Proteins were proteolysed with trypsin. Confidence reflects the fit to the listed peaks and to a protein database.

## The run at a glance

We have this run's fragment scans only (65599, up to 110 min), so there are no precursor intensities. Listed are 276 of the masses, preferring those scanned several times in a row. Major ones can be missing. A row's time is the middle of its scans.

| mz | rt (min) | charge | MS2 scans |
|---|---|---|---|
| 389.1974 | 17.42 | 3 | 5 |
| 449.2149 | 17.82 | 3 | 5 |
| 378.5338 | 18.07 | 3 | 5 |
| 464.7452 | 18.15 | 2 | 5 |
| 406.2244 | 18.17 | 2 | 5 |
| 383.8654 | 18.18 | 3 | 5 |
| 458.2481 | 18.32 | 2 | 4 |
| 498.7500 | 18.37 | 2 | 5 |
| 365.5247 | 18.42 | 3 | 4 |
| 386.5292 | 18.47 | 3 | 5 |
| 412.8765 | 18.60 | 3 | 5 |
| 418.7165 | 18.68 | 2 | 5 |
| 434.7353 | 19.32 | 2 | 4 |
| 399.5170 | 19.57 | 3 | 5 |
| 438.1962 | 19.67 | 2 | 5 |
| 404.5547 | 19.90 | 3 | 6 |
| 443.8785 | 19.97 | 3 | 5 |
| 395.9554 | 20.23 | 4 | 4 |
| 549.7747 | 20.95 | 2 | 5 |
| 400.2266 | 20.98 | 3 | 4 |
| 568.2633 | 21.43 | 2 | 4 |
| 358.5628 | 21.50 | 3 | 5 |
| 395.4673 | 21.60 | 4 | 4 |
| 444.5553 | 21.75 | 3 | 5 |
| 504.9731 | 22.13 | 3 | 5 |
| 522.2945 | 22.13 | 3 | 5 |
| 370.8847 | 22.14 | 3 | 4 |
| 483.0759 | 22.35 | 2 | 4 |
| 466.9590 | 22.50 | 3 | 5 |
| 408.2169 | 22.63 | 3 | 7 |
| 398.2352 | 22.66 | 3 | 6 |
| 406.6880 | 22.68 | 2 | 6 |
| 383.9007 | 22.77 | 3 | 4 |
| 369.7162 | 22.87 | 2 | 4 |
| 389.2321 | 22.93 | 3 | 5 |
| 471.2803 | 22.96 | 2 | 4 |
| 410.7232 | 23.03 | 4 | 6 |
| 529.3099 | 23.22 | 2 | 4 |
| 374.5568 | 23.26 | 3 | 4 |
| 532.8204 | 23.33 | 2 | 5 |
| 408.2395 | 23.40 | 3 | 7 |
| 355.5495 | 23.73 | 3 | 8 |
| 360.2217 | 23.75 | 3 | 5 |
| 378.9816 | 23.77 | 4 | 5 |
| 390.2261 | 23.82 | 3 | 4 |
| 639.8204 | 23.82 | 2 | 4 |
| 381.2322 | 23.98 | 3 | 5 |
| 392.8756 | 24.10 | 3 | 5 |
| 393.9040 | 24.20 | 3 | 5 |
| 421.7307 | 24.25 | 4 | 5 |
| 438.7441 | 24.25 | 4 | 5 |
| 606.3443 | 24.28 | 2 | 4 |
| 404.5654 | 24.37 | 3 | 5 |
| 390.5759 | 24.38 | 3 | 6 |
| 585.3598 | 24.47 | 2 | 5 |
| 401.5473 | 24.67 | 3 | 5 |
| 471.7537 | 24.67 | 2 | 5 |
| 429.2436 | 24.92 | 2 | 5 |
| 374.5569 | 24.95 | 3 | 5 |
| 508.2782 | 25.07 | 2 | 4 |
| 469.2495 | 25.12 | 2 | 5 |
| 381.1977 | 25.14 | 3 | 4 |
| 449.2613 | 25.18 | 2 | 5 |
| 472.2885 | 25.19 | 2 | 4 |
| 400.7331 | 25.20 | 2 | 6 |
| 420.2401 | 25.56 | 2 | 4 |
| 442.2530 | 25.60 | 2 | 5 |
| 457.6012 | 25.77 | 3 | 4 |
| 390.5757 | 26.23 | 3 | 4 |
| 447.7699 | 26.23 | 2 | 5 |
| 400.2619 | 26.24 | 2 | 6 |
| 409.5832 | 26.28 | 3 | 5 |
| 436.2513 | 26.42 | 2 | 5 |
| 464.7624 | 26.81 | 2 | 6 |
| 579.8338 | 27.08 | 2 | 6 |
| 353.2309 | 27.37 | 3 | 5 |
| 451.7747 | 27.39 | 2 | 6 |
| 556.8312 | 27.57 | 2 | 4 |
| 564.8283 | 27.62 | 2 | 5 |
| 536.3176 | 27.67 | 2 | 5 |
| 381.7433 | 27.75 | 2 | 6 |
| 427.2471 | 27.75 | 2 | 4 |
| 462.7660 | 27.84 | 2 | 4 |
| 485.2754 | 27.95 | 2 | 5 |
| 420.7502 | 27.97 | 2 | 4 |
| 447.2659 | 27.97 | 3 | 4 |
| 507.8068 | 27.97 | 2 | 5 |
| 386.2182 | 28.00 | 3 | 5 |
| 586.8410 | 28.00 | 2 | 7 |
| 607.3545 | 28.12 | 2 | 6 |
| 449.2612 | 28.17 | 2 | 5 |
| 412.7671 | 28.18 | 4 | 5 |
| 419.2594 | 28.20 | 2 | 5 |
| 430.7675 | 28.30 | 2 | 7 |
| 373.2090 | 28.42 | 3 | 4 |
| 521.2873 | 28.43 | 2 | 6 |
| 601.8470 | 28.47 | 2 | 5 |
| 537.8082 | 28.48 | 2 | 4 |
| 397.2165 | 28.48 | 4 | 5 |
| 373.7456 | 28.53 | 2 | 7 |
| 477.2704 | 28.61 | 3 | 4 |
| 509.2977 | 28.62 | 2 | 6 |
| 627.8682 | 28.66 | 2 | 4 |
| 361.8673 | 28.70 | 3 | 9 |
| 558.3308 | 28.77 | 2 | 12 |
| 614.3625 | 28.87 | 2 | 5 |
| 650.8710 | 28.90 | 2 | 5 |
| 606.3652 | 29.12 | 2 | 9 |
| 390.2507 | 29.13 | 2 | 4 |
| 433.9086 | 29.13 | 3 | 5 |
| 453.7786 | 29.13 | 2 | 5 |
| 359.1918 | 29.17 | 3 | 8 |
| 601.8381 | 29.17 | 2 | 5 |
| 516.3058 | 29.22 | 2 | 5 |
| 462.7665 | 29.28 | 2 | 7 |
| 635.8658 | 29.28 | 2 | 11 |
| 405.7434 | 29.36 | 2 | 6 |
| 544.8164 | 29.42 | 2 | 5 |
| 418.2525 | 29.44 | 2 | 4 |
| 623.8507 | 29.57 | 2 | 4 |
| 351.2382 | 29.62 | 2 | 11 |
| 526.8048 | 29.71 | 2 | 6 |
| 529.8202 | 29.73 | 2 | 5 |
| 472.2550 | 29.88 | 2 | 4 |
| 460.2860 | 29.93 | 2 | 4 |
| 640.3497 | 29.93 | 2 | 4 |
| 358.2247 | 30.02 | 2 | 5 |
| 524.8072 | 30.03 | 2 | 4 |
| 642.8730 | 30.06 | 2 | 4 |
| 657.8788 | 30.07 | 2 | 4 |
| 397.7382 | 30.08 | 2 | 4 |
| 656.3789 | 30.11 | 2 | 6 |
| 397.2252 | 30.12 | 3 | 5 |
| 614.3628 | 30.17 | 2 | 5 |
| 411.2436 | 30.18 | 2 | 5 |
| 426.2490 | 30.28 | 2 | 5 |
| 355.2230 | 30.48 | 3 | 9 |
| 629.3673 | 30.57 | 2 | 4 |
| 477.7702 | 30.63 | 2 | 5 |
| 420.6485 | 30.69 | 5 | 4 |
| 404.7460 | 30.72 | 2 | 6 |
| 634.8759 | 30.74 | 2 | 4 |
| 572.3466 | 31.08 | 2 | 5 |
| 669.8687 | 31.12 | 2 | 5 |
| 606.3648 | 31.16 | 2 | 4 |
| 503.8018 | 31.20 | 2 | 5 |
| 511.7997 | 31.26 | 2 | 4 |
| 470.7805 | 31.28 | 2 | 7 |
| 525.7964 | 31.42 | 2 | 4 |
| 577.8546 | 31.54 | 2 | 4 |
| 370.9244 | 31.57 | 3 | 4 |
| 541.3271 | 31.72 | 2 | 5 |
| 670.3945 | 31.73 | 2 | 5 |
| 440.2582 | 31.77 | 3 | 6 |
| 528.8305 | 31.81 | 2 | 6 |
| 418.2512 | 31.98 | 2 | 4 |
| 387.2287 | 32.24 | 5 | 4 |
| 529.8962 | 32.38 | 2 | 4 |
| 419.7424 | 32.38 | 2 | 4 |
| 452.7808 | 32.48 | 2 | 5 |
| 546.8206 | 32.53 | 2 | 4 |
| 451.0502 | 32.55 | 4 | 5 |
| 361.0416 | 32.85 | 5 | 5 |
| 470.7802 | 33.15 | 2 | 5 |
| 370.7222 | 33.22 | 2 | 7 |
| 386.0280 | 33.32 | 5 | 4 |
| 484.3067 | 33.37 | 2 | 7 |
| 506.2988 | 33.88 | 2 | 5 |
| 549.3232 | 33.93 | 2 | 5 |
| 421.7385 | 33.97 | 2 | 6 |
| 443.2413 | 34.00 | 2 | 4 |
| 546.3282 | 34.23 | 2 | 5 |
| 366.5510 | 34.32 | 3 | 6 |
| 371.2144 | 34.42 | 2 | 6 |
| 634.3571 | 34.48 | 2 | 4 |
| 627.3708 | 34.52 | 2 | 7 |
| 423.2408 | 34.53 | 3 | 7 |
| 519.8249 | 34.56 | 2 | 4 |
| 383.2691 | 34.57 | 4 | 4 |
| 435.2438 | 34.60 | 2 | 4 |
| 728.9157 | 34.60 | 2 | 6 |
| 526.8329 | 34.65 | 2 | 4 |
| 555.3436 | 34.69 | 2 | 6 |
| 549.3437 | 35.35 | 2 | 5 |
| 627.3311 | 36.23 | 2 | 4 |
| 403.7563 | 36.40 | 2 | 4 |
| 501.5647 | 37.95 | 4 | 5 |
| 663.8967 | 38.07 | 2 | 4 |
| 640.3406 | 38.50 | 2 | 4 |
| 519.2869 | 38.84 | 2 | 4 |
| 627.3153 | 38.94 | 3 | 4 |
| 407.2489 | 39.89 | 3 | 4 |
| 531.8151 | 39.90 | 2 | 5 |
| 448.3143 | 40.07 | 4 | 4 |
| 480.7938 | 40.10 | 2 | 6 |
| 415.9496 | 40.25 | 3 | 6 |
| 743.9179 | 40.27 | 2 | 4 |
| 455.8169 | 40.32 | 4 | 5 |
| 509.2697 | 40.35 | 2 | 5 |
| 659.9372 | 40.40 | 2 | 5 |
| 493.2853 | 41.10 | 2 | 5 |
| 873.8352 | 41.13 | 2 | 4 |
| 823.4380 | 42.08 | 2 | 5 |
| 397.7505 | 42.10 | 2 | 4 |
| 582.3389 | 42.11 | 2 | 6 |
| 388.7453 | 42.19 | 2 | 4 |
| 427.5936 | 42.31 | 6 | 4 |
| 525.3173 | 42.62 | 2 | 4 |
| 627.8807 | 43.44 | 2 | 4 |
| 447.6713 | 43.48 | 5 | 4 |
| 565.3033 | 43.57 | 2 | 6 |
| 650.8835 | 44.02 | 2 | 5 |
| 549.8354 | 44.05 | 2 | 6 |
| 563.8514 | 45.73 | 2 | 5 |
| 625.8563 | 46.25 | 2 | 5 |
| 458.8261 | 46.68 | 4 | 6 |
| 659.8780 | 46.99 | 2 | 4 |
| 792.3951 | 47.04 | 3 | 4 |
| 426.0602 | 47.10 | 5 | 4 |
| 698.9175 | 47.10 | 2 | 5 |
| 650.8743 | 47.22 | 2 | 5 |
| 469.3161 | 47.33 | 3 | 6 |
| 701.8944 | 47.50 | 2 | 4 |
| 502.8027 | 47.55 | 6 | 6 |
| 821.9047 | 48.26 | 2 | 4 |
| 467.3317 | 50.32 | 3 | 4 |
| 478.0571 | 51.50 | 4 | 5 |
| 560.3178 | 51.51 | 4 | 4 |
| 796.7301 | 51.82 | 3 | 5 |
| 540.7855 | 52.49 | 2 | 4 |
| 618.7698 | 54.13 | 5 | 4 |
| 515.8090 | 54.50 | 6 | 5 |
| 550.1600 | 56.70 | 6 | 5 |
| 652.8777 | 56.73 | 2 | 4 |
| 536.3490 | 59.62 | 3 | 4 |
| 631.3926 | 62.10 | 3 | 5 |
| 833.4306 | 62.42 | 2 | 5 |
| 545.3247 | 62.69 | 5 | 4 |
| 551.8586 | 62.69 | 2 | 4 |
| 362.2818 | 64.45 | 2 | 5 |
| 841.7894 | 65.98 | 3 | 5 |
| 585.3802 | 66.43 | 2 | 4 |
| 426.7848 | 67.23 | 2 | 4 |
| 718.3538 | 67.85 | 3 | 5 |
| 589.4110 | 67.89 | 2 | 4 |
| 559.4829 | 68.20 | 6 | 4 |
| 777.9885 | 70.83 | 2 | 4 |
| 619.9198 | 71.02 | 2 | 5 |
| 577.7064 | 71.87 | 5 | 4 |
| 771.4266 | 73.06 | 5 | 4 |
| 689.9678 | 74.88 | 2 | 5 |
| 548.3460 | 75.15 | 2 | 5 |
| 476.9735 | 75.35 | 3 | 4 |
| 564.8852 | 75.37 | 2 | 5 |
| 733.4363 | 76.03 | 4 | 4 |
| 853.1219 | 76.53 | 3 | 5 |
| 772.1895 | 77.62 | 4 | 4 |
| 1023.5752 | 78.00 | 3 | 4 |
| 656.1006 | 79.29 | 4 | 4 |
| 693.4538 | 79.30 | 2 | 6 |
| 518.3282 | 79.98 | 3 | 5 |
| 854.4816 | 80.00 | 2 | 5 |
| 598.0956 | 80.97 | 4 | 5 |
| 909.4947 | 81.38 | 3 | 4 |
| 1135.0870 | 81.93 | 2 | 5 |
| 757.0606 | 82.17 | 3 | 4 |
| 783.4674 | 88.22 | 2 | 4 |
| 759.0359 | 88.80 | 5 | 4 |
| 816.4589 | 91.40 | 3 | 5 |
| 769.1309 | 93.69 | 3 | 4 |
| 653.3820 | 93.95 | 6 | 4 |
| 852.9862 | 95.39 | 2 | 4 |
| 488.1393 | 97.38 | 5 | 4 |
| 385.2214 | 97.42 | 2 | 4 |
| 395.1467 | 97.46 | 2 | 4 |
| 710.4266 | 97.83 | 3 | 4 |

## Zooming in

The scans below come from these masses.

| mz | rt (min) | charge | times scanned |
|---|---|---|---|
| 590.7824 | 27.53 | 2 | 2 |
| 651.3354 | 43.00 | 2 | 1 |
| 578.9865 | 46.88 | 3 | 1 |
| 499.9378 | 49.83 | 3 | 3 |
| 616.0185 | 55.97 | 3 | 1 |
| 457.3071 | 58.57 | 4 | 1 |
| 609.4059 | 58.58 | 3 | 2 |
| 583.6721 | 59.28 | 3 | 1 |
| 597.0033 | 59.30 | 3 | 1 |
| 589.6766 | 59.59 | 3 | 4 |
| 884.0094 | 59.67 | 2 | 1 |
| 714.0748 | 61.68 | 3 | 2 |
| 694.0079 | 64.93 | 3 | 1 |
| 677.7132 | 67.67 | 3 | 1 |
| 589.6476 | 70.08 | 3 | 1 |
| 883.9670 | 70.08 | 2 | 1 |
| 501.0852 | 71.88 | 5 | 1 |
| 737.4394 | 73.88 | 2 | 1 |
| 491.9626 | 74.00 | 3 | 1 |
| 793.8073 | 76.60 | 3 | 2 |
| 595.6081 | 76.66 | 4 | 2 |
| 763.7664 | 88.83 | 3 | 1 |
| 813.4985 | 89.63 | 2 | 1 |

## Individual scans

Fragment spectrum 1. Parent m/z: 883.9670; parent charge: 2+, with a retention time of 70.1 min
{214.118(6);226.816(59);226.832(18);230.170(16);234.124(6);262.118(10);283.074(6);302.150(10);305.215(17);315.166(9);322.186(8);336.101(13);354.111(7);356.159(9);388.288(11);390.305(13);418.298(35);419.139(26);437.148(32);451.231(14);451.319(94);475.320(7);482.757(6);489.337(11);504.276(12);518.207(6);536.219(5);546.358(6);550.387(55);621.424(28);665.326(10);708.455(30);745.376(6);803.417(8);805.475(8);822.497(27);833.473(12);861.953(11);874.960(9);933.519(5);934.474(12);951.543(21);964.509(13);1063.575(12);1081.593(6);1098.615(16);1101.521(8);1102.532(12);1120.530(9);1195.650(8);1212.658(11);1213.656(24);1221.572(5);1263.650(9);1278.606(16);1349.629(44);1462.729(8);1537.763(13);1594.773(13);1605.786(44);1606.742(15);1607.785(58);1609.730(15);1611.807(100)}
Annotation: 504.276 -> y4 | 803.417 -> y7 | 934.474 -> y8 | 1120.530 -> y10 | 1221.572 -> y11 | 1278.606 -> y12 | 1349.629 -> y13 | 418.298 -> b1 | 489.337 -> b2 | 546.358 -> b3 | 833.473 -> b6 | 964.509 -> b7 | 1063.575 -> b8 | 1263.650 -> b10 | 1102.532 -> y10-H2O | 390.305 -> a1 | 805.475 -> a6 | 874.960 -> p-H2O++ | 305.215 -> intact tag
Likeliest peptide: [TMTpro]-LAGTGEMVAEVTER
Certainty: high

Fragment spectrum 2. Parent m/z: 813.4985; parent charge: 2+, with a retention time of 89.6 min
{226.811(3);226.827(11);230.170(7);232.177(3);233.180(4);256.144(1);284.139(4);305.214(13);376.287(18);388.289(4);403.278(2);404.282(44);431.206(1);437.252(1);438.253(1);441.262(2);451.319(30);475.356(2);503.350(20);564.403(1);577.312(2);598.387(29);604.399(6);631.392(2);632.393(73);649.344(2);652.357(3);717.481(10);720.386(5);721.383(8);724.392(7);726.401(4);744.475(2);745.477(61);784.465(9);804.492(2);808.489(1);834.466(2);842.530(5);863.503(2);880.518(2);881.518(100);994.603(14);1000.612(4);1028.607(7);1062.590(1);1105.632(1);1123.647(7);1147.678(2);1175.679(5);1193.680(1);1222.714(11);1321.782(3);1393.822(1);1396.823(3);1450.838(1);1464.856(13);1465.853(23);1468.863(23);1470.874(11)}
Annotation: 451.319 -> y1 | 598.387 -> y2 | 784.465 -> y3 | 881.518 -> y4 | 441.262 -> y4++ | 994.603 -> y5 | 1123.647 -> y6 | 1222.714 -> y7 | 404.282 -> b1 | 503.350 -> b2 | 632.393 -> b3 | 745.477 -> b4 | 842.530 -> b5 | 1028.607 -> b6 | 1175.679 -> b7 | 863.503 -> y4-H2O | 1105.632 -> y6-H2O | 376.287 -> a1 | 475.356 -> a2 | 604.399 -> a3 | 717.481 -> a4 | 1000.612 -> a6 | 1147.678 -> a7 | 804.492 -> p-H2O++ | 256.144 -> PW-CO internal | 284.139 -> PW internal | 431.206 -> PWF internal | 305.214 -> intact tag
Likeliest peptide: [TMTpro]-VVELPWFK[TMTpro]
Certainty: high

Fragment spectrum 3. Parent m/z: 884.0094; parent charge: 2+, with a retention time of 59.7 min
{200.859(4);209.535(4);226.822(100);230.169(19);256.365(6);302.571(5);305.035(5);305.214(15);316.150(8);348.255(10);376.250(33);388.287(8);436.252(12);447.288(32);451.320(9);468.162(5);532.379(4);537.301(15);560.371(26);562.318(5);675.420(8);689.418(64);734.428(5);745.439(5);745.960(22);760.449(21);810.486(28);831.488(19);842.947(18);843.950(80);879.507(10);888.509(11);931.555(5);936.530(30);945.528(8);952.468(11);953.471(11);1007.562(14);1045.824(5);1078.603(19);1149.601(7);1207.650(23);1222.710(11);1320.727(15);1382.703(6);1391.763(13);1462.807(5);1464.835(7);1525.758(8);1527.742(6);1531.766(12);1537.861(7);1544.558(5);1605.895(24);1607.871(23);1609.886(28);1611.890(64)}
Annotation: 879.507 -> y5 | 936.530 -> y6 | 1007.562 -> y7 | 1078.603 -> y8 | 1207.650 -> y9 | 1320.727 -> y10 | 1391.763 -> y11 | 376.250 -> b1 | 447.288 -> b2 | 560.371 -> b3 | 689.418 -> b4 | 760.449 -> b5 | 831.488 -> b6 | 888.509 -> b7 | 945.528 -> b8 | 745.960 -> b10++ | 810.486 -> b11++ | 348.255 -> a1 | 532.379 -> a3 | 305.214 -> intact tag
Likeliest peptide: [TMTpro]-AAIEAAGGK[TMTpro]IEE
Certainty: high

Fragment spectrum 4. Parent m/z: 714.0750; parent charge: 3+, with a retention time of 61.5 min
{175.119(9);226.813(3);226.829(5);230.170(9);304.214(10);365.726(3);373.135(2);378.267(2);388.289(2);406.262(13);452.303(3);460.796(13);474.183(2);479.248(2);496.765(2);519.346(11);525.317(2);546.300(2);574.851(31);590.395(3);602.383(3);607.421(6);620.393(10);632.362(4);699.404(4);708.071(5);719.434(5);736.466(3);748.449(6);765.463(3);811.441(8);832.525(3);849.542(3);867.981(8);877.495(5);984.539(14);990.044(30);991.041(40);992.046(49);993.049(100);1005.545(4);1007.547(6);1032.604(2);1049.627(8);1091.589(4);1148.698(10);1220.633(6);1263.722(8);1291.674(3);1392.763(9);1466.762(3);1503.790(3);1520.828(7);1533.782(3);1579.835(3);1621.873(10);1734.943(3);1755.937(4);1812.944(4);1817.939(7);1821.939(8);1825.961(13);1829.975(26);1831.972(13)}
Annotation: 175.119 -> y1 | 607.421 -> y2 | 304.214 -> y2++ | 736.466 -> y3 | 849.542 -> y4 | 460.796 -> y5++ | 1049.627 -> y6 | 525.317 -> y6++ | 1148.698 -> y7 | 574.851 -> y7++ | 1263.722 -> y8 | 632.362 -> y8++ | 1392.763 -> y9 | 1520.828 -> y10 | 1621.873 -> y11 | 811.441 -> y11++ | 1734.943 -> y12 | 867.981 -> y12++ | 406.262 -> b1 | 519.346 -> b2 | 620.393 -> b3 | 748.449 -> b4 | 877.495 -> b5 | 1091.589 -> b7 | 1220.633 -> b8 | 1291.674 -> b9 | 590.395 -> y2-NH3 | 719.434 -> y3-NH3 | 832.525 -> y4-NH3 | 1032.604 -> y6-NH3 | 1503.790 -> y10-NH3 | 602.383 -> b3-H2O | 378.267 -> a1 | 708.071 -> p-H2O+++ | 373.135 -> QED internal | 474.183 -> TQED internal
Likeliest peptide: [TMTpro]-TLTQEDVEALEK[TMTpro]R
Certainty: high

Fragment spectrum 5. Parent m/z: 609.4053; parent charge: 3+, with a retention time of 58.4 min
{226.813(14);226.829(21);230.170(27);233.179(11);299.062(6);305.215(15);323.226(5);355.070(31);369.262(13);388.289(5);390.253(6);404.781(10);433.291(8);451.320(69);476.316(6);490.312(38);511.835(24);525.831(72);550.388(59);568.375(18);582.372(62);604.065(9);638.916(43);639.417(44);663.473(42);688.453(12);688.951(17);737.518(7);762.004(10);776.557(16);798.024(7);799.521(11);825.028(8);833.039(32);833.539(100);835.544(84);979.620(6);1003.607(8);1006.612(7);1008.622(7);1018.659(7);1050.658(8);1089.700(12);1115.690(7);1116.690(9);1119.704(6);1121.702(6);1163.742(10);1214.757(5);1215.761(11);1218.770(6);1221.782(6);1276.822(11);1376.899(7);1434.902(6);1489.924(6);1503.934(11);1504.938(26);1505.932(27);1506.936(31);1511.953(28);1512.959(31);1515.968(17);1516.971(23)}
Annotation: 451.320 -> y1 | 550.388 -> y2 | 663.473 -> y3 | 776.557 -> y4 | 1018.659 -> y7 | 1089.700 -> y8 | 737.518 -> b1 | 369.262 -> b1++ | 404.781 -> b2++ | 433.291 -> b3++ | 979.620 -> b4 | 490.312 -> b4++ | 1050.658 -> b5 | 525.831 -> b5++ | 1163.742 -> b6 | 582.372 -> b6++ | 1276.822 -> b7 | 638.916 -> b7++ | 688.453 -> b8++ | 305.215 -> intact tag | 639.417 -> b7++ 13C | 688.951 -> b8++ 13C
Likeliest peptide: [TMTpro]-K[TMTpro]AGNALLVK[TMTpro]
Certainty: high

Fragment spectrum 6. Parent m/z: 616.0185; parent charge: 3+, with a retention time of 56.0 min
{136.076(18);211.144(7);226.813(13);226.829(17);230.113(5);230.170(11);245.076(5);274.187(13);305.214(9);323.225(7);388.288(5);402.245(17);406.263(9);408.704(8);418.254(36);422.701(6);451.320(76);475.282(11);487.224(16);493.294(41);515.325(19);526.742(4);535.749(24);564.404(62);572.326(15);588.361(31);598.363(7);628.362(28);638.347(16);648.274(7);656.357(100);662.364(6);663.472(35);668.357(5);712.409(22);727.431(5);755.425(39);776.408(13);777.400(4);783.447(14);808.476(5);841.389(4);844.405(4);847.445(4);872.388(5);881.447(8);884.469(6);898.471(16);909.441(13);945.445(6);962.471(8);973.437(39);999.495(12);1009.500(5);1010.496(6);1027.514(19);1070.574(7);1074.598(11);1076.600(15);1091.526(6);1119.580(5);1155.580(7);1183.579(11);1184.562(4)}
Annotation: 451.320 -> y1 | 564.404 -> y2 | 663.472 -> y3 | 230.113 -> b3 | 648.274 -> b6 | 844.405 -> b8 | 422.701 -> b8++ | 973.437 -> b9 | 487.224 -> b9++ | 535.749 -> b10++ | 1183.579 -> b11 | 909.441 -> b9-CH4SO | 526.742 -> b10-H2O++ | 1119.580 -> b11-CH4SO | 945.445 -> a9 | 1155.580 -> a11 | 305.214 -> intact tag
Likeliest peptide: TGAM[Oxidation]DRPVEPIVIK[TMTpro]
Certainty: high

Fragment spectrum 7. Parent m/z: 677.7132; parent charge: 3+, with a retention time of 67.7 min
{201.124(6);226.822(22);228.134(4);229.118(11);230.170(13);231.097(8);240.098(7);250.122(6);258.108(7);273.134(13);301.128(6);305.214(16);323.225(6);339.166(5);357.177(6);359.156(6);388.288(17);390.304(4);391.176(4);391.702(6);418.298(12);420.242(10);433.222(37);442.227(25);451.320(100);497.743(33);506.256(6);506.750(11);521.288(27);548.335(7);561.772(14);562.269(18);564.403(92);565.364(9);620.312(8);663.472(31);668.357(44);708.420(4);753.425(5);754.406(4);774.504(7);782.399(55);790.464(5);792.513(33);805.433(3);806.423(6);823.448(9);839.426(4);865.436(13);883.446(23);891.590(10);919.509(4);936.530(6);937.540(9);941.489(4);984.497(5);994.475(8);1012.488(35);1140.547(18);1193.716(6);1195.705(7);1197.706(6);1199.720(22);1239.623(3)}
Annotation: 451.320 -> y1 | 564.403 -> y2 | 663.472 -> y3 | 792.513 -> y4 | 891.590 -> y5 | 420.242 -> b1 | 521.288 -> b2 | 668.357 -> b3 | 782.399 -> b4 | 883.446 -> b5 | 1012.488 -> b6 | 1140.547 -> b7 | 1239.623 -> b8 | 774.504 -> y4-H2O | 865.436 -> b5-H2O | 994.475 -> b6-H2O | 754.406 -> a4 | 984.497 -> a6 | 201.124 -> VE-CO internal | 228.134 -> QV internal | 229.118 -> VE internal | 231.097 -> TE internal | 240.098 -> EQ-H2O internal | 258.108 -> EQ internal | 339.166 -> EQV-H2O internal | 357.177 -> EQV internal | 359.156 -> TEQ internal | 305.214 -> intact tag
Likeliest peptide: [TMTpro]-DTFNTEQVEVIK[TMTpro]
Certainty: high

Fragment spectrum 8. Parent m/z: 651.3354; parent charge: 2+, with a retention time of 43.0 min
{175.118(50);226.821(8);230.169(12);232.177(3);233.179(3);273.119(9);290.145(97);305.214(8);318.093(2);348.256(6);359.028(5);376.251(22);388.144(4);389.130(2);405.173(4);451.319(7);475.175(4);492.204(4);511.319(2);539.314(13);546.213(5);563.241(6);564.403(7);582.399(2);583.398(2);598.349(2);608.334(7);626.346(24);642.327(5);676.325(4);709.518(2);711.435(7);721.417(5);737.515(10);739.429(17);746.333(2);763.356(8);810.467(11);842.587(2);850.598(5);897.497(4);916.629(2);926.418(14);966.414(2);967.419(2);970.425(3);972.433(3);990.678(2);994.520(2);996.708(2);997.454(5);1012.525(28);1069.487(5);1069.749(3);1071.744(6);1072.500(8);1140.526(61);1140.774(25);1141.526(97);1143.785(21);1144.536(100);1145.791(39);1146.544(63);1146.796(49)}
Annotation: 175.118 -> y1 | 290.145 -> y2 | 405.173 -> y3 | 492.204 -> y4 | 563.241 -> y5 | 676.325 -> y6 | 763.356 -> y7 | 926.418 -> y8 | 376.251 -> b1 | 539.314 -> b2 | 626.346 -> b3 | 739.429 -> b4 | 810.467 -> b5 | 897.497 -> b6 | 1012.525 -> b7 | 273.119 -> y2-NH3 | 388.144 -> y3-NH3 | 475.175 -> y4-NH3 | 546.213 -> y5-NH3 | 746.333 -> y7-NH3 | 608.334 -> b3-H2O | 721.417 -> b4-H2O | 994.520 -> b7-H2O | 348.256 -> a1 | 511.319 -> a2 | 598.349 -> a3 | 711.435 -> a4 | 642.327 -> p-H2O++ | 318.093 -> SDD internal | 389.130 -> ASDD internal | 305.214 -> intact tag
Likeliest peptide: [TMTpro]-AYSIASDDR
Certainty: high

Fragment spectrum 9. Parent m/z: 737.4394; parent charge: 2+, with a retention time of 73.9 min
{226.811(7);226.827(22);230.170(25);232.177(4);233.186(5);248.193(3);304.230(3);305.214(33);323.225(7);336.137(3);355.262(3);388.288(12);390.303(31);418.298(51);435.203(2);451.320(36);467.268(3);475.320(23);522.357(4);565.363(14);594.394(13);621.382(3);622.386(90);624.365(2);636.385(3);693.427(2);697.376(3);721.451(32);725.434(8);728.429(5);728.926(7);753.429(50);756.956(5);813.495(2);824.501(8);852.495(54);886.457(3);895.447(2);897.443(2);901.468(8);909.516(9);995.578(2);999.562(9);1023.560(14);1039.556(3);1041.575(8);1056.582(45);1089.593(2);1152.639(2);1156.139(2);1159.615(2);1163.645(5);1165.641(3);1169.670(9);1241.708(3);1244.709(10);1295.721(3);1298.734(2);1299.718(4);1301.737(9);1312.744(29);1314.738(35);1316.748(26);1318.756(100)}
Annotation: 451.320 -> y1 | 565.363 -> y2 | 721.451 -> y4 | 999.562 -> y6 | 1056.582 -> y7 | 418.298 -> b1 | 475.320 -> b2 | 622.386 -> b3 | 753.429 -> b4 | 852.495 -> b5 | 909.516 -> b6 | 1023.560 -> b7 | 1039.556 -> y7-NH3 | 390.303 -> a1 | 594.394 -> a3 | 725.434 -> a4 | 824.501 -> a5 | 728.429 -> p-H2O++ | 728.926 -> p-NH3++ | 336.137 -> GFM internal | 435.203 -> GFMV internal | 305.214 -> intact tag
Likeliest peptide: [TMTpro]-IGFMVGNK[TMTpro]
Certainty: high

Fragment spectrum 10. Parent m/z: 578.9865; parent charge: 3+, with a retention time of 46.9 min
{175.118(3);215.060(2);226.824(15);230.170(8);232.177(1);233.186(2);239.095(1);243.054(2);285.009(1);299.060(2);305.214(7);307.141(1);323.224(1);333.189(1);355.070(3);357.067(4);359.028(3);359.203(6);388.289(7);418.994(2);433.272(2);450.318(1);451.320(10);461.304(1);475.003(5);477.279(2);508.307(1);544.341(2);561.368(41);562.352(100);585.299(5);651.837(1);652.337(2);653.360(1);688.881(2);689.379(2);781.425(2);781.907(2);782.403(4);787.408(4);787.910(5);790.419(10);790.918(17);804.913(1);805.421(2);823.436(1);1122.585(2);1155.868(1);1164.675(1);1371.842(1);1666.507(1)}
Annotation: 175.118 -> y1 | 359.203 -> y3 | 585.299 -> y5 | 477.279 -> y8++ | 651.837 -> y11++ | 433.272 -> b1 | 653.360 -> b3 | 782.403 -> b4 | 688.881 -> b9++ | 823.436 -> y7-NH3 | 1122.585 -> y10-NH3 | 305.214 -> intact tag | 652.337 -> y11++ 13C | 689.379 -> b9++ 13C
Likeliest peptide: [TMTpro]-QYGELVRPEPSR
Certainty: fairly high

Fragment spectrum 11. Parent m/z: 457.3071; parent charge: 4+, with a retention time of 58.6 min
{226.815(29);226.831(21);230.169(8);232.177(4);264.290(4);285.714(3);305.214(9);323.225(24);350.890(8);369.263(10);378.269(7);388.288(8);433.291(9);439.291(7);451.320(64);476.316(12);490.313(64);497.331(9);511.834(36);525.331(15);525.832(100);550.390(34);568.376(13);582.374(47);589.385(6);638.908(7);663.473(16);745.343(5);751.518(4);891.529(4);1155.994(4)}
Same neutral mass as scan 5, at another charge and at about the same time. Recurring here: that scan's b1++, b3++, b4++, b5++, b6++, y1, y2 and y3.
Annotation: 451.320 -> y1 | 550.390 -> y2 | 663.473 -> y3 | 369.263 -> b1++ | 433.291 -> b3++ | 490.313 -> b4++ | 525.832 -> b5++ | 582.374 -> b6++ | 305.214 -> intact tag
Likeliest peptide: [TMTpro]-K[TMTpro]AGNALLVK[TMTpro]
Certainty: high

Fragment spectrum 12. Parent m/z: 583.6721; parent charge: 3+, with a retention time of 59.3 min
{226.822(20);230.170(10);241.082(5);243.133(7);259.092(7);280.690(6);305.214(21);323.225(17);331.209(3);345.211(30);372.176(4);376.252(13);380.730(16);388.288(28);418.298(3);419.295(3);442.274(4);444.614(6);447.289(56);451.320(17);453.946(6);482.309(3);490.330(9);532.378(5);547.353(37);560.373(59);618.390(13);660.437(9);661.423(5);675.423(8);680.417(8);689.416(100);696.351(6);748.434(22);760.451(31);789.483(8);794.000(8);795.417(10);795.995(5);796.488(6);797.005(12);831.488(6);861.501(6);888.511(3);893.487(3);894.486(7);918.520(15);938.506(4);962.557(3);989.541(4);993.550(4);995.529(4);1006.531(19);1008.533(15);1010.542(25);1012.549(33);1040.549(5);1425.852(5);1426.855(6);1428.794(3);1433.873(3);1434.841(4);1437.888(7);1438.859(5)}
Annotation: 259.092 -> y2 | 372.176 -> y3 | 861.501 -> y5 | 918.520 -> y6 | 376.252 -> b1 | 447.289 -> b2 | 560.373 -> b3 | 689.416 -> b4 | 760.451 -> b5 | 831.488 -> b6 | 888.511 -> b7 | 241.082 -> y2-H2O | 680.417 -> b9-H2O++ | 419.295 -> a2 | 532.378 -> a3 | 661.423 -> a4 | 547.353 -> GGK[TMTpro] internal | 618.390 -> AGGK[TMTpro] internal | 660.437 -> GGK[TMTpro]I internal | 305.214 -> intact tag
Likeliest peptide: [TMTpro]-AAIEAAGGK[TMTpro]IE[Dehydrated]E
Certainty: low
Alternative assignments: [TMTpro]-AAIEAAGGK[TMTpro]IEE[Dehydrated] - low
The site of the modification is ambiguous.

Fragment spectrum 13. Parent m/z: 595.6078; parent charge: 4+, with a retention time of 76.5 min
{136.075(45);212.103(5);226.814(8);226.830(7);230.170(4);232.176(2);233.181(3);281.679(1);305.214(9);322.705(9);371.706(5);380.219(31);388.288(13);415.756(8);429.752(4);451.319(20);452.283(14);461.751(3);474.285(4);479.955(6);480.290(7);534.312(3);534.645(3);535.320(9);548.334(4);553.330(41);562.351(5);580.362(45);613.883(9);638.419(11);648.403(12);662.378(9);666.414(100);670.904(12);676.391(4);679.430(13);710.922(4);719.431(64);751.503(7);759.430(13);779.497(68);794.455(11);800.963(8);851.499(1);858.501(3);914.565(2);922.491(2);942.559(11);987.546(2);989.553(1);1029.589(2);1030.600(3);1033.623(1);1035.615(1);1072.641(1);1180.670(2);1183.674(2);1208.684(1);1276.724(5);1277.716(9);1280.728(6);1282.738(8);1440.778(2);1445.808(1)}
Annotation: 451.319 -> y1 | 580.362 -> y2 | 679.430 -> y3 | 794.455 -> y4 | 613.883 -> y5++ | 670.904 -> y6++ | 719.431 -> y7++ | 479.955 -> y7+++ | 800.963 -> y8++ | 534.312 -> y8+++ | 452.283 -> b1 | 553.330 -> b2 | 666.414 -> b3 | 779.497 -> b4 | 942.559 -> b5 | 562.351 -> y2-H2O | 281.679 -> y2-H2O++ | 710.922 -> y7-NH3++ | 535.320 -> b2-H2O | 648.403 -> b3-H2O | 638.419 -> a3 | 751.503 -> a4 | 914.565 -> a5 | 212.103 -> PN internal | 548.334 -> K[TMTpro]D internal | 662.378 -> NK[TMTpro]D internal | 759.430 -> PNK[TMTpro]D internal | 858.501 -> PNK[TMTpro]DV internal | 987.546 -> PNK[TMTpro]DVE internal | 136.075 -> immonium Y | 305.214 -> intact tag | 480.290 -> y7+++ 13C | 534.645 -> y8+++ 13C
Likeliest peptide: [TMTpro]-FTLIYPNK[TMTpro]DVEK[TMTpro]
Certainty: high

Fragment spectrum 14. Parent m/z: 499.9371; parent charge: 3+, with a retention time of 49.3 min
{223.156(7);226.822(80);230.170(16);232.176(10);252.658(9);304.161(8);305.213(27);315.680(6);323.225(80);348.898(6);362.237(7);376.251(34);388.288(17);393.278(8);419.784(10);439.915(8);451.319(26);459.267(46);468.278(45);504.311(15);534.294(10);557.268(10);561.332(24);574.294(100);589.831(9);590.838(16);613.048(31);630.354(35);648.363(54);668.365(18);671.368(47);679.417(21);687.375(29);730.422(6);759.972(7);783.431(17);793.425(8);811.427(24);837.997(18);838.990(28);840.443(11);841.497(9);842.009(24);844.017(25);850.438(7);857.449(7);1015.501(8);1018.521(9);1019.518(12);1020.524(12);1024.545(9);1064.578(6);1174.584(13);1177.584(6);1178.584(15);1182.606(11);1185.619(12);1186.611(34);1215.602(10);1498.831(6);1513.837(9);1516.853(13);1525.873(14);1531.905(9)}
Annotation: 459.267 -> y5 | 574.294 -> y6 | 687.375 -> y7 | 850.438 -> y8 | 376.251 -> b1 | 504.311 -> b2 | 561.332 -> b3 | 648.363 -> b4 | 811.427 -> b5 | 557.268 -> y6-NH3 | 630.354 -> b4-H2O | 783.431 -> a5 | 305.213 -> intact tag
Likeliest peptide: [TMTpro]-AQGSYLN[Deamidated]GGGLR
Certainty: high

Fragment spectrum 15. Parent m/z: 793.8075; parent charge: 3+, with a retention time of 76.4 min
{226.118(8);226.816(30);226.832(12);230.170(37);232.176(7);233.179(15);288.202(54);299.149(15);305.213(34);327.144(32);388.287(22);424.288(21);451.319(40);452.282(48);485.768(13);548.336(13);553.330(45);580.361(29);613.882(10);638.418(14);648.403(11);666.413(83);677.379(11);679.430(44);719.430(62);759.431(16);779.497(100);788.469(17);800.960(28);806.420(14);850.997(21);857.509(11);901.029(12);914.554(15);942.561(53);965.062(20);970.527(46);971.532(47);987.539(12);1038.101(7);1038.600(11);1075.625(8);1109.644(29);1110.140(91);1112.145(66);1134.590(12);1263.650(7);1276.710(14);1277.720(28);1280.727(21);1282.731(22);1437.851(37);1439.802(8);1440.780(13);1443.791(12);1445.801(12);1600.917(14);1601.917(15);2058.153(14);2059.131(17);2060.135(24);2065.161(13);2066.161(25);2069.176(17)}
Same neutral mass as scan 13, at another charge and at about the same time. Recurring here: that scan's b4, b5, y1, y2, y3, y5++, y7++ and y8++.
Annotation: 451.319 -> y1 | 580.361 -> y2 | 679.430 -> y3 | 613.882 -> y5++ | 1437.851 -> y7 | 719.430 -> y7++ | 1600.917 -> y8 | 800.960 -> y8++ | 857.509 -> y9++ | 452.282 -> b1 | 553.330 -> b2 | 666.413 -> b3 | 779.497 -> b4 | 942.561 -> b5 | 850.997 -> b9++ | 648.403 -> b3-H2O | 424.288 -> a1 | 638.418 -> a3 | 548.336 -> K[TMTpro]D internal | 759.431 -> PNK[TMTpro]D internal | 987.539 -> PNK[TMTpro]DVE internal | 305.213 -> intact tag | 1601.917 -> y8 13C
Likeliest peptide: [TMTpro]-FTLIYPNK[TMTpro]DVEK[TMTpro]
Certainty: high

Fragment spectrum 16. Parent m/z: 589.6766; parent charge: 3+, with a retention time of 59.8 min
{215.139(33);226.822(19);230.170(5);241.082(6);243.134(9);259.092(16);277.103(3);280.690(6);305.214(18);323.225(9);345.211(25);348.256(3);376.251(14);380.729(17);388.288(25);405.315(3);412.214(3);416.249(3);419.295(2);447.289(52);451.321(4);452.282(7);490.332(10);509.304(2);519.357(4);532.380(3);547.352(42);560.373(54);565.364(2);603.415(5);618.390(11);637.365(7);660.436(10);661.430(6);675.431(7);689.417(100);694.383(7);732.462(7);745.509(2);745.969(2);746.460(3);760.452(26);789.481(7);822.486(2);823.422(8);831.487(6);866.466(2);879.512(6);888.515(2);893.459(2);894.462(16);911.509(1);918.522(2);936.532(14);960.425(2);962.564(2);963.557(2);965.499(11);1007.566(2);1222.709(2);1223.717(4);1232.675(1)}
Same neutral mass as scan 3, in a different charge state and at about the same time. Recurring here: scan 3's b4, b5, b6, b7, b10++, y5, y6 and y7.
Annotation: 277.103 -> y2 | 822.486 -> y4 | 879.512 -> y5 | 936.532 -> y6 | 1007.566 -> y7 | 376.251 -> b1 | 447.289 -> b2 | 560.373 -> b3 | 689.417 -> b4 | 760.452 -> b5 | 831.487 -> b6 | 888.515 -> b7 | 745.969 -> b10++ | 259.092 -> y2-H2O | 918.522 -> y6-H2O | 348.256 -> a1 | 419.295 -> a2 | 532.380 -> a3 | 732.462 -> a5 | 215.139 -> IE-CO internal | 243.134 -> IE internal | 490.332 -> GK[TMTpro] internal | 547.352 -> GGK[TMTpro] internal | 603.415 -> GK[TMTpro]I internal | 618.390 -> AGGK[TMTpro] internal | 660.436 -> GGK[TMTpro]I internal | 675.431 -> K[TMTpro]IE internal | 305.214 -> intact tag
Likeliest peptide: [TMTpro]-AAIEAAGGK[TMTpro]IEE
Certainty: high

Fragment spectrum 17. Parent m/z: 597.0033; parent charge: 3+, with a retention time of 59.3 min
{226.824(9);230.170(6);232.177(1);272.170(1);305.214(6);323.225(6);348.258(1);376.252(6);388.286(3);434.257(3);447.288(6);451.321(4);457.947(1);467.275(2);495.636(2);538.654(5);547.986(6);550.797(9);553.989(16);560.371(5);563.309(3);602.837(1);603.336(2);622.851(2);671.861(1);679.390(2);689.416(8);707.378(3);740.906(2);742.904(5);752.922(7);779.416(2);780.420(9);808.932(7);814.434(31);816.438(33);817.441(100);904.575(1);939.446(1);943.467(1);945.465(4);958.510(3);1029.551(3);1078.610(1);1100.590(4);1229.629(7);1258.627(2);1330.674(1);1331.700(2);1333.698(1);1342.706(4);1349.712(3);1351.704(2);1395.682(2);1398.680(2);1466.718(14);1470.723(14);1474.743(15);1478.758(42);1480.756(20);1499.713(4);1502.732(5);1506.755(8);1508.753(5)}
Annotation: 958.510 -> y6 | 1029.551 -> y7 | 1100.590 -> y8 | 550.797 -> y8++ | 1229.629 -> y9 | 1342.706 -> y10 | 671.861 -> y10++ | 707.378 -> y11++ | 376.252 -> b1 | 447.288 -> b2 | 560.371 -> b3 | 689.416 -> b4 | 348.258 -> a1 | 305.214 -> intact tag
Likeliest peptide: [TMTpro]-AAIEAAGGK[TMTpro]IEE plus a sodium ion in place of a proton (+21.982 Da), site not determined
Certainty: low

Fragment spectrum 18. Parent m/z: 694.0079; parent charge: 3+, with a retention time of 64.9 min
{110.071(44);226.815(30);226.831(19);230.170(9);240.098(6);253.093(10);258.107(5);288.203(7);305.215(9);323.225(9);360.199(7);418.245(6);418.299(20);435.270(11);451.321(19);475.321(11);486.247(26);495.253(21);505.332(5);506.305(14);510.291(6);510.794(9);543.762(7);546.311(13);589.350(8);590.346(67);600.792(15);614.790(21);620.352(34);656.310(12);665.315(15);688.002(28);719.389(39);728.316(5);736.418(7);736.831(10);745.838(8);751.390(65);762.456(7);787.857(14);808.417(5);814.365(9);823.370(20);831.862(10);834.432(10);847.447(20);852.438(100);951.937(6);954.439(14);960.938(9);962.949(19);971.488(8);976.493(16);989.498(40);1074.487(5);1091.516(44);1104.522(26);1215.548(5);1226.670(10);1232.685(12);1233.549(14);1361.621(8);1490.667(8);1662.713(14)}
Annotation: 288.203 -> y2 | 435.270 -> y3 | 506.305 -> y4 | 620.352 -> y5 | 751.390 -> y6 | 852.438 -> y7 | 989.498 -> y8 | 495.253 -> y8++ | 1104.522 -> y9 | 1361.621 -> y11 | 1490.667 -> y12 | 745.838 -> y12++ | 1662.713 -> y14 | 831.862 -> y14++ | 418.299 -> b1 | 475.321 -> b2 | 590.346 -> b3 | 719.389 -> b4 | 847.447 -> b5 | 976.493 -> b6 | 1091.516 -> b7 | 614.790 -> b8++ | 665.315 -> b9++ | 787.857 -> b11++ | 823.370 -> b12++ | 418.245 -> y3-NH3 | 834.432 -> y7-H2O | 971.488 -> y8-H2O | 486.247 -> y8-H2O++ | 543.762 -> y9-H2O++ | 1215.548 -> y10-H2O | 736.831 -> y12-H2O++ | 1074.487 -> b7-NH3 | 656.310 -> b9-H2O++ | 814.365 -> b12-H2O++ | 688.002 -> p-H2O+++ | 240.098 -> EQ-H2O internal | 253.093 -> DH internal | 258.107 -> EQ internal | 110.071 -> immonium H | 305.215 -> intact tag
Likeliest peptide: [TMTpro]-LGDEQEDHTMNAFLR
Certainty: high

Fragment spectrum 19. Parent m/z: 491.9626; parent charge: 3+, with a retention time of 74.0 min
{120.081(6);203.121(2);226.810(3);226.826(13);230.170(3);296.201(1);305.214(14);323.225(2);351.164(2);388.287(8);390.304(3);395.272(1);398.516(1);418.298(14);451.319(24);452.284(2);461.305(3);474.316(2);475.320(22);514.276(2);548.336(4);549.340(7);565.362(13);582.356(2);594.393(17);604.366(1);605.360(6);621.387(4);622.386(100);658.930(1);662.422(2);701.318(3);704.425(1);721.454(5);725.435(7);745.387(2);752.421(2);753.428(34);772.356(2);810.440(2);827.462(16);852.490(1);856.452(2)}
Same neutral mass as scan 9, at another charge and at about the same time. Shared peaks include that scan's b1, b2, b3, b4, b5, y1, y2 and y4.
Annotation: 451.319 -> y1 | 565.362 -> y2 | 721.454 -> y4 | 418.298 -> b1 | 475.320 -> b2 | 622.386 -> b3 | 753.428 -> b4 | 852.490 -> b5 | 548.336 -> y2-NH3 | 605.360 -> y3-NH3 | 704.425 -> y4-NH3 | 390.304 -> a1 | 594.393 -> a3 | 725.435 -> a4 | 120.081 -> immonium F | 305.214 -> intact tag
Likeliest peptide: [TMTpro]-IGFMVGNK[TMTpro]
Certainty: high

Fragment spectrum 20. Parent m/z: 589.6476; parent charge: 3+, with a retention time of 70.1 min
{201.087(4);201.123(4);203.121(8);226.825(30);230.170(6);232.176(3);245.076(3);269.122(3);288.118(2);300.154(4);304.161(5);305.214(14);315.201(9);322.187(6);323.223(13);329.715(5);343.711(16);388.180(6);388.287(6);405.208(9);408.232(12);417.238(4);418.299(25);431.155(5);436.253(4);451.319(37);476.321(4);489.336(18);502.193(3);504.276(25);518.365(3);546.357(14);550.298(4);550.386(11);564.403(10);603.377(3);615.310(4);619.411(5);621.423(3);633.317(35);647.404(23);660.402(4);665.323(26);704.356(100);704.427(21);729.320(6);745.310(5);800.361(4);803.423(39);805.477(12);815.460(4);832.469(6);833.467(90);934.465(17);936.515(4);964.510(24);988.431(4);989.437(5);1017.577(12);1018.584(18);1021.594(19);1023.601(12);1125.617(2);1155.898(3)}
The same neutral mass as scan 1, at another charge and at about the same time. The peaks in common include that scan's b1, b2, b3, b6, b7, y4, y7 and y8.
Annotation: 304.161 -> y2 | 405.208 -> y3 | 504.276 -> y4 | 633.317 -> y5 | 704.356 -> y6 | 803.423 -> y7 | 934.465 -> y8 | 418.299 -> b1 | 489.336 -> b2 | 546.357 -> b3 | 647.404 -> b4 | 704.427 -> b5 | 833.467 -> b6 | 964.510 -> b7 | 388.180 -> y3-NH3 | 615.310 -> y5-H2O | 815.460 -> b6-H2O | 518.365 -> a3 | 619.411 -> a4 | 805.477 -> a6 | 936.515 -> a7 | 201.087 -> AE internal | 201.123 -> VT internal | 288.118 -> TGE internal | 300.154 -> VAE internal | 305.214 -> intact tag
Likeliest peptide: [TMTpro]-LAGTGEMVAEVTER
Certainty: high

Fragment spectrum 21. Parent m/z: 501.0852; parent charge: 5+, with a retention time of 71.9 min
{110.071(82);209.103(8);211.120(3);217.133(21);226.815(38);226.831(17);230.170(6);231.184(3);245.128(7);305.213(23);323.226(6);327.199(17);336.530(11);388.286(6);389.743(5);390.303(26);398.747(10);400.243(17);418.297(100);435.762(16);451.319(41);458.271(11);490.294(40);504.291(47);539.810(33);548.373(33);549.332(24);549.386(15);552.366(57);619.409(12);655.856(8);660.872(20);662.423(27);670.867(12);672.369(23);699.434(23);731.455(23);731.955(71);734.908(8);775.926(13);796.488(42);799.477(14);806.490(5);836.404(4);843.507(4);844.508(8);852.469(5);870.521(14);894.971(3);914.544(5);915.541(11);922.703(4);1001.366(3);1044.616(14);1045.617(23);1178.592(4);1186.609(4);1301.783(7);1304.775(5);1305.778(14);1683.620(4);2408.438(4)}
Annotation: 451.319 -> y1 | 552.366 -> y2 | 699.434 -> y3 | 796.488 -> y4 | 398.747 -> y4++ | 655.856 -> y8++ | 418.297 -> b1 | 549.332 -> b2 | 662.423 -> b3 | 799.477 -> b4 | 400.243 -> b4++ | 870.521 -> b5 | 435.762 -> b5++ | 504.291 -> b6++ | 336.530 -> b6+++ | 539.810 -> b7++ | 660.872 -> b9++ | 389.743 -> y4-H2O++ | 915.541 -> y5-H2O | 458.271 -> y5-H2O++ | 775.926 -> b11-H2O++ | 390.303 -> a1 | 209.103 -> HA internal | 217.133 -> PF-CO internal | 245.128 -> PF internal | 110.071 -> immonium H | 305.213 -> intact tag
Likeliest peptide: [TMTpro]-LMLHAHALEFTHPFTK[TMTpro]
Certainty: high

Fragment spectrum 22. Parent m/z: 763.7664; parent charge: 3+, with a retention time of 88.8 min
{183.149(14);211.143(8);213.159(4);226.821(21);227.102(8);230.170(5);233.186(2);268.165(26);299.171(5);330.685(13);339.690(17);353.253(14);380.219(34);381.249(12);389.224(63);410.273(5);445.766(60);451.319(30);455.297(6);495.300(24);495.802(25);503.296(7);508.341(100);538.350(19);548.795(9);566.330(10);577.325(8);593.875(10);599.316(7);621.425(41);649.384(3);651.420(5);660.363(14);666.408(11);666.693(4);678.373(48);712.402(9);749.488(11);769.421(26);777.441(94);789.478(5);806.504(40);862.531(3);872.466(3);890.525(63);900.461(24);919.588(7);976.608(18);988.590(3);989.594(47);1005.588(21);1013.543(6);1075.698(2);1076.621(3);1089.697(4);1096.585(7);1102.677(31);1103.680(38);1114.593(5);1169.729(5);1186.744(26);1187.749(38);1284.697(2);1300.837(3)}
Annotation: 451.319 -> y1 | 538.350 -> y2 | 666.408 -> y3 | 1005.588 -> y6 | 503.296 -> y6++ | 1076.621 -> y7 | 599.316 -> b2 | 712.402 -> b3 | 769.421 -> b4 | 900.461 -> b5 | 1013.543 -> b6 | 1114.593 -> b7 | 1284.697 -> b9 | 649.384 -> y3-NH3 | 381.249 -> y4-H2O++ | 890.525 -> y5-H2O | 445.766 -> y5-H2O++ | 1096.585 -> b7-H2O | 872.466 -> a5 | 268.165 -> VAP internal
Likeliest peptide: [TMTpro]-MYLGMLTVAPELQSK[TMTpro]
Certainty: high
Likely interfering peptide: [TMTpro]-GTNTVIVLPIGIGQLGK[TMTpro]/3 at m/z 763.48, with 508.341 -> y2 | 577.325 -> b3 | 621.425 -> y3 | 678.373 -> b4 | 777.441 -> b5 | 806.504 -> y5 | 919.588 -> y6 | 976.608 -> y7 | 989.594 -> b7 | 1089.697 -> y8 | 1102.677 -> b8 | 1186.744 -> y9

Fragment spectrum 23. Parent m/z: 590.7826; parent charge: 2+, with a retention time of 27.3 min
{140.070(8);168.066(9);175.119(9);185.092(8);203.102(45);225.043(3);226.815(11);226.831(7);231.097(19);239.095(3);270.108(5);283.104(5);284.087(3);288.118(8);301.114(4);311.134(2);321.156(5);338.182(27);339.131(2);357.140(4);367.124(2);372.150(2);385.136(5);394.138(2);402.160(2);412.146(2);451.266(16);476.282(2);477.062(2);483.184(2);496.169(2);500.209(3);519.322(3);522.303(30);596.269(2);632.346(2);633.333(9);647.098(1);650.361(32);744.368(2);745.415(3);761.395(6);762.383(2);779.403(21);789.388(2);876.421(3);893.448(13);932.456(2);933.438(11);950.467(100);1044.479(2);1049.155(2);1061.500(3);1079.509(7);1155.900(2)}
Annotation: 175.119 -> y1 | 338.182 -> y2 | 451.266 -> y3 | 522.303 -> y4 | 650.361 -> y5 | 779.403 -> y6 | 893.448 -> y7 | 950.467 -> y8 | 1079.509 -> y9 | 231.097 -> b2 | 288.118 -> b3 | 402.160 -> b4 | 321.156 -> y2-NH3 | 633.333 -> y5-NH3 | 761.395 -> y6-H2O | 762.383 -> y6-NH3 | 876.421 -> y7-NH3 | 932.456 -> y8-H2O | 933.438 -> y8-NH3 | 1061.500 -> y9-H2O | 270.108 -> b3-H2O | 385.136 -> b4-NH3 | 203.102 -> a2 | 283.104 -> EGN-H2O internal | 301.114 -> EGN internal | 372.150 -> NEQ internal
Likeliest peptide: TEGNEQAIYR
Certainty: high

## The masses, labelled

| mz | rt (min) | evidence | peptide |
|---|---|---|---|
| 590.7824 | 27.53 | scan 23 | TEGNEQAIYR |
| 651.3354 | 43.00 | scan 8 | [TMTpro]-AYSIASDDR |
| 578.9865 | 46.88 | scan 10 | [TMTpro]-QYGELVRPEPSR |
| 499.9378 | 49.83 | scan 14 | [TMTpro]-AQGSYLN[Deamidated]GGGLR |
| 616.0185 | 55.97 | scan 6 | TGAM[Oxidation]DRPVEPIVIK[TMTpro] |
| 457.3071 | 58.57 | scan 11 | [TMTpro]-K[TMTpro]AGNALLVK[TMTpro] |
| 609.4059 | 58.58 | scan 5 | [TMTpro]-K[TMTpro]AGNALLVK[TMTpro] |
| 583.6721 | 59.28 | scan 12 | [TMTpro]-AAIEAAGGK[TMTpro]IE[Dehydrated]E (site uncertain) |
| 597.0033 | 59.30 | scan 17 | [TMTpro]-AAIEAAGGK[TMTpro]IEE and a sodium ion in place of a proton (+21.982 Da), position not fixed by the fragments (only a guess) |
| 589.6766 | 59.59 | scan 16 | [TMTpro]-AAIEAAGGK[TMTpro]IEE |
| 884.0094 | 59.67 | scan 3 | [TMTpro]-AAIEAAGGK[TMTpro]IEE |
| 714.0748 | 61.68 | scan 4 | [TMTpro]-TLTQEDVEALEK[TMTpro]R |
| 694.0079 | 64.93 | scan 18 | [TMTpro]-LGDEQEDHTMNAFLR |
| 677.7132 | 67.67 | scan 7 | [TMTpro]-DTFNTEQVEVIK[TMTpro] |
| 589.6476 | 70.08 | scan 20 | [TMTpro]-LAGTGEMVAEVTER |
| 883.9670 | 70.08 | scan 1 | [TMTpro]-LAGTGEMVAEVTER |
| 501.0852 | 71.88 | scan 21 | [TMTpro]-LMLHAHALEFTHPFTK[TMTpro] |
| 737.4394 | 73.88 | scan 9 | [TMTpro]-IGFMVGNK[TMTpro] |
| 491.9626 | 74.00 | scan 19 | [TMTpro]-IGFMVGNK[TMTpro] |
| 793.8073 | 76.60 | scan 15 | [TMTpro]-FTLIYPNK[TMTpro]DVEK[TMTpro] |
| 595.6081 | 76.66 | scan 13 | [TMTpro]-FTLIYPNK[TMTpro]DVEK[TMTpro] |
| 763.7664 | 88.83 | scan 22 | [TMTpro]-MYLGMLTVAPELQSK[TMTpro] |
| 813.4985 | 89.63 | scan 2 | [TMTpro]-VVELPWFK[TMTpro] |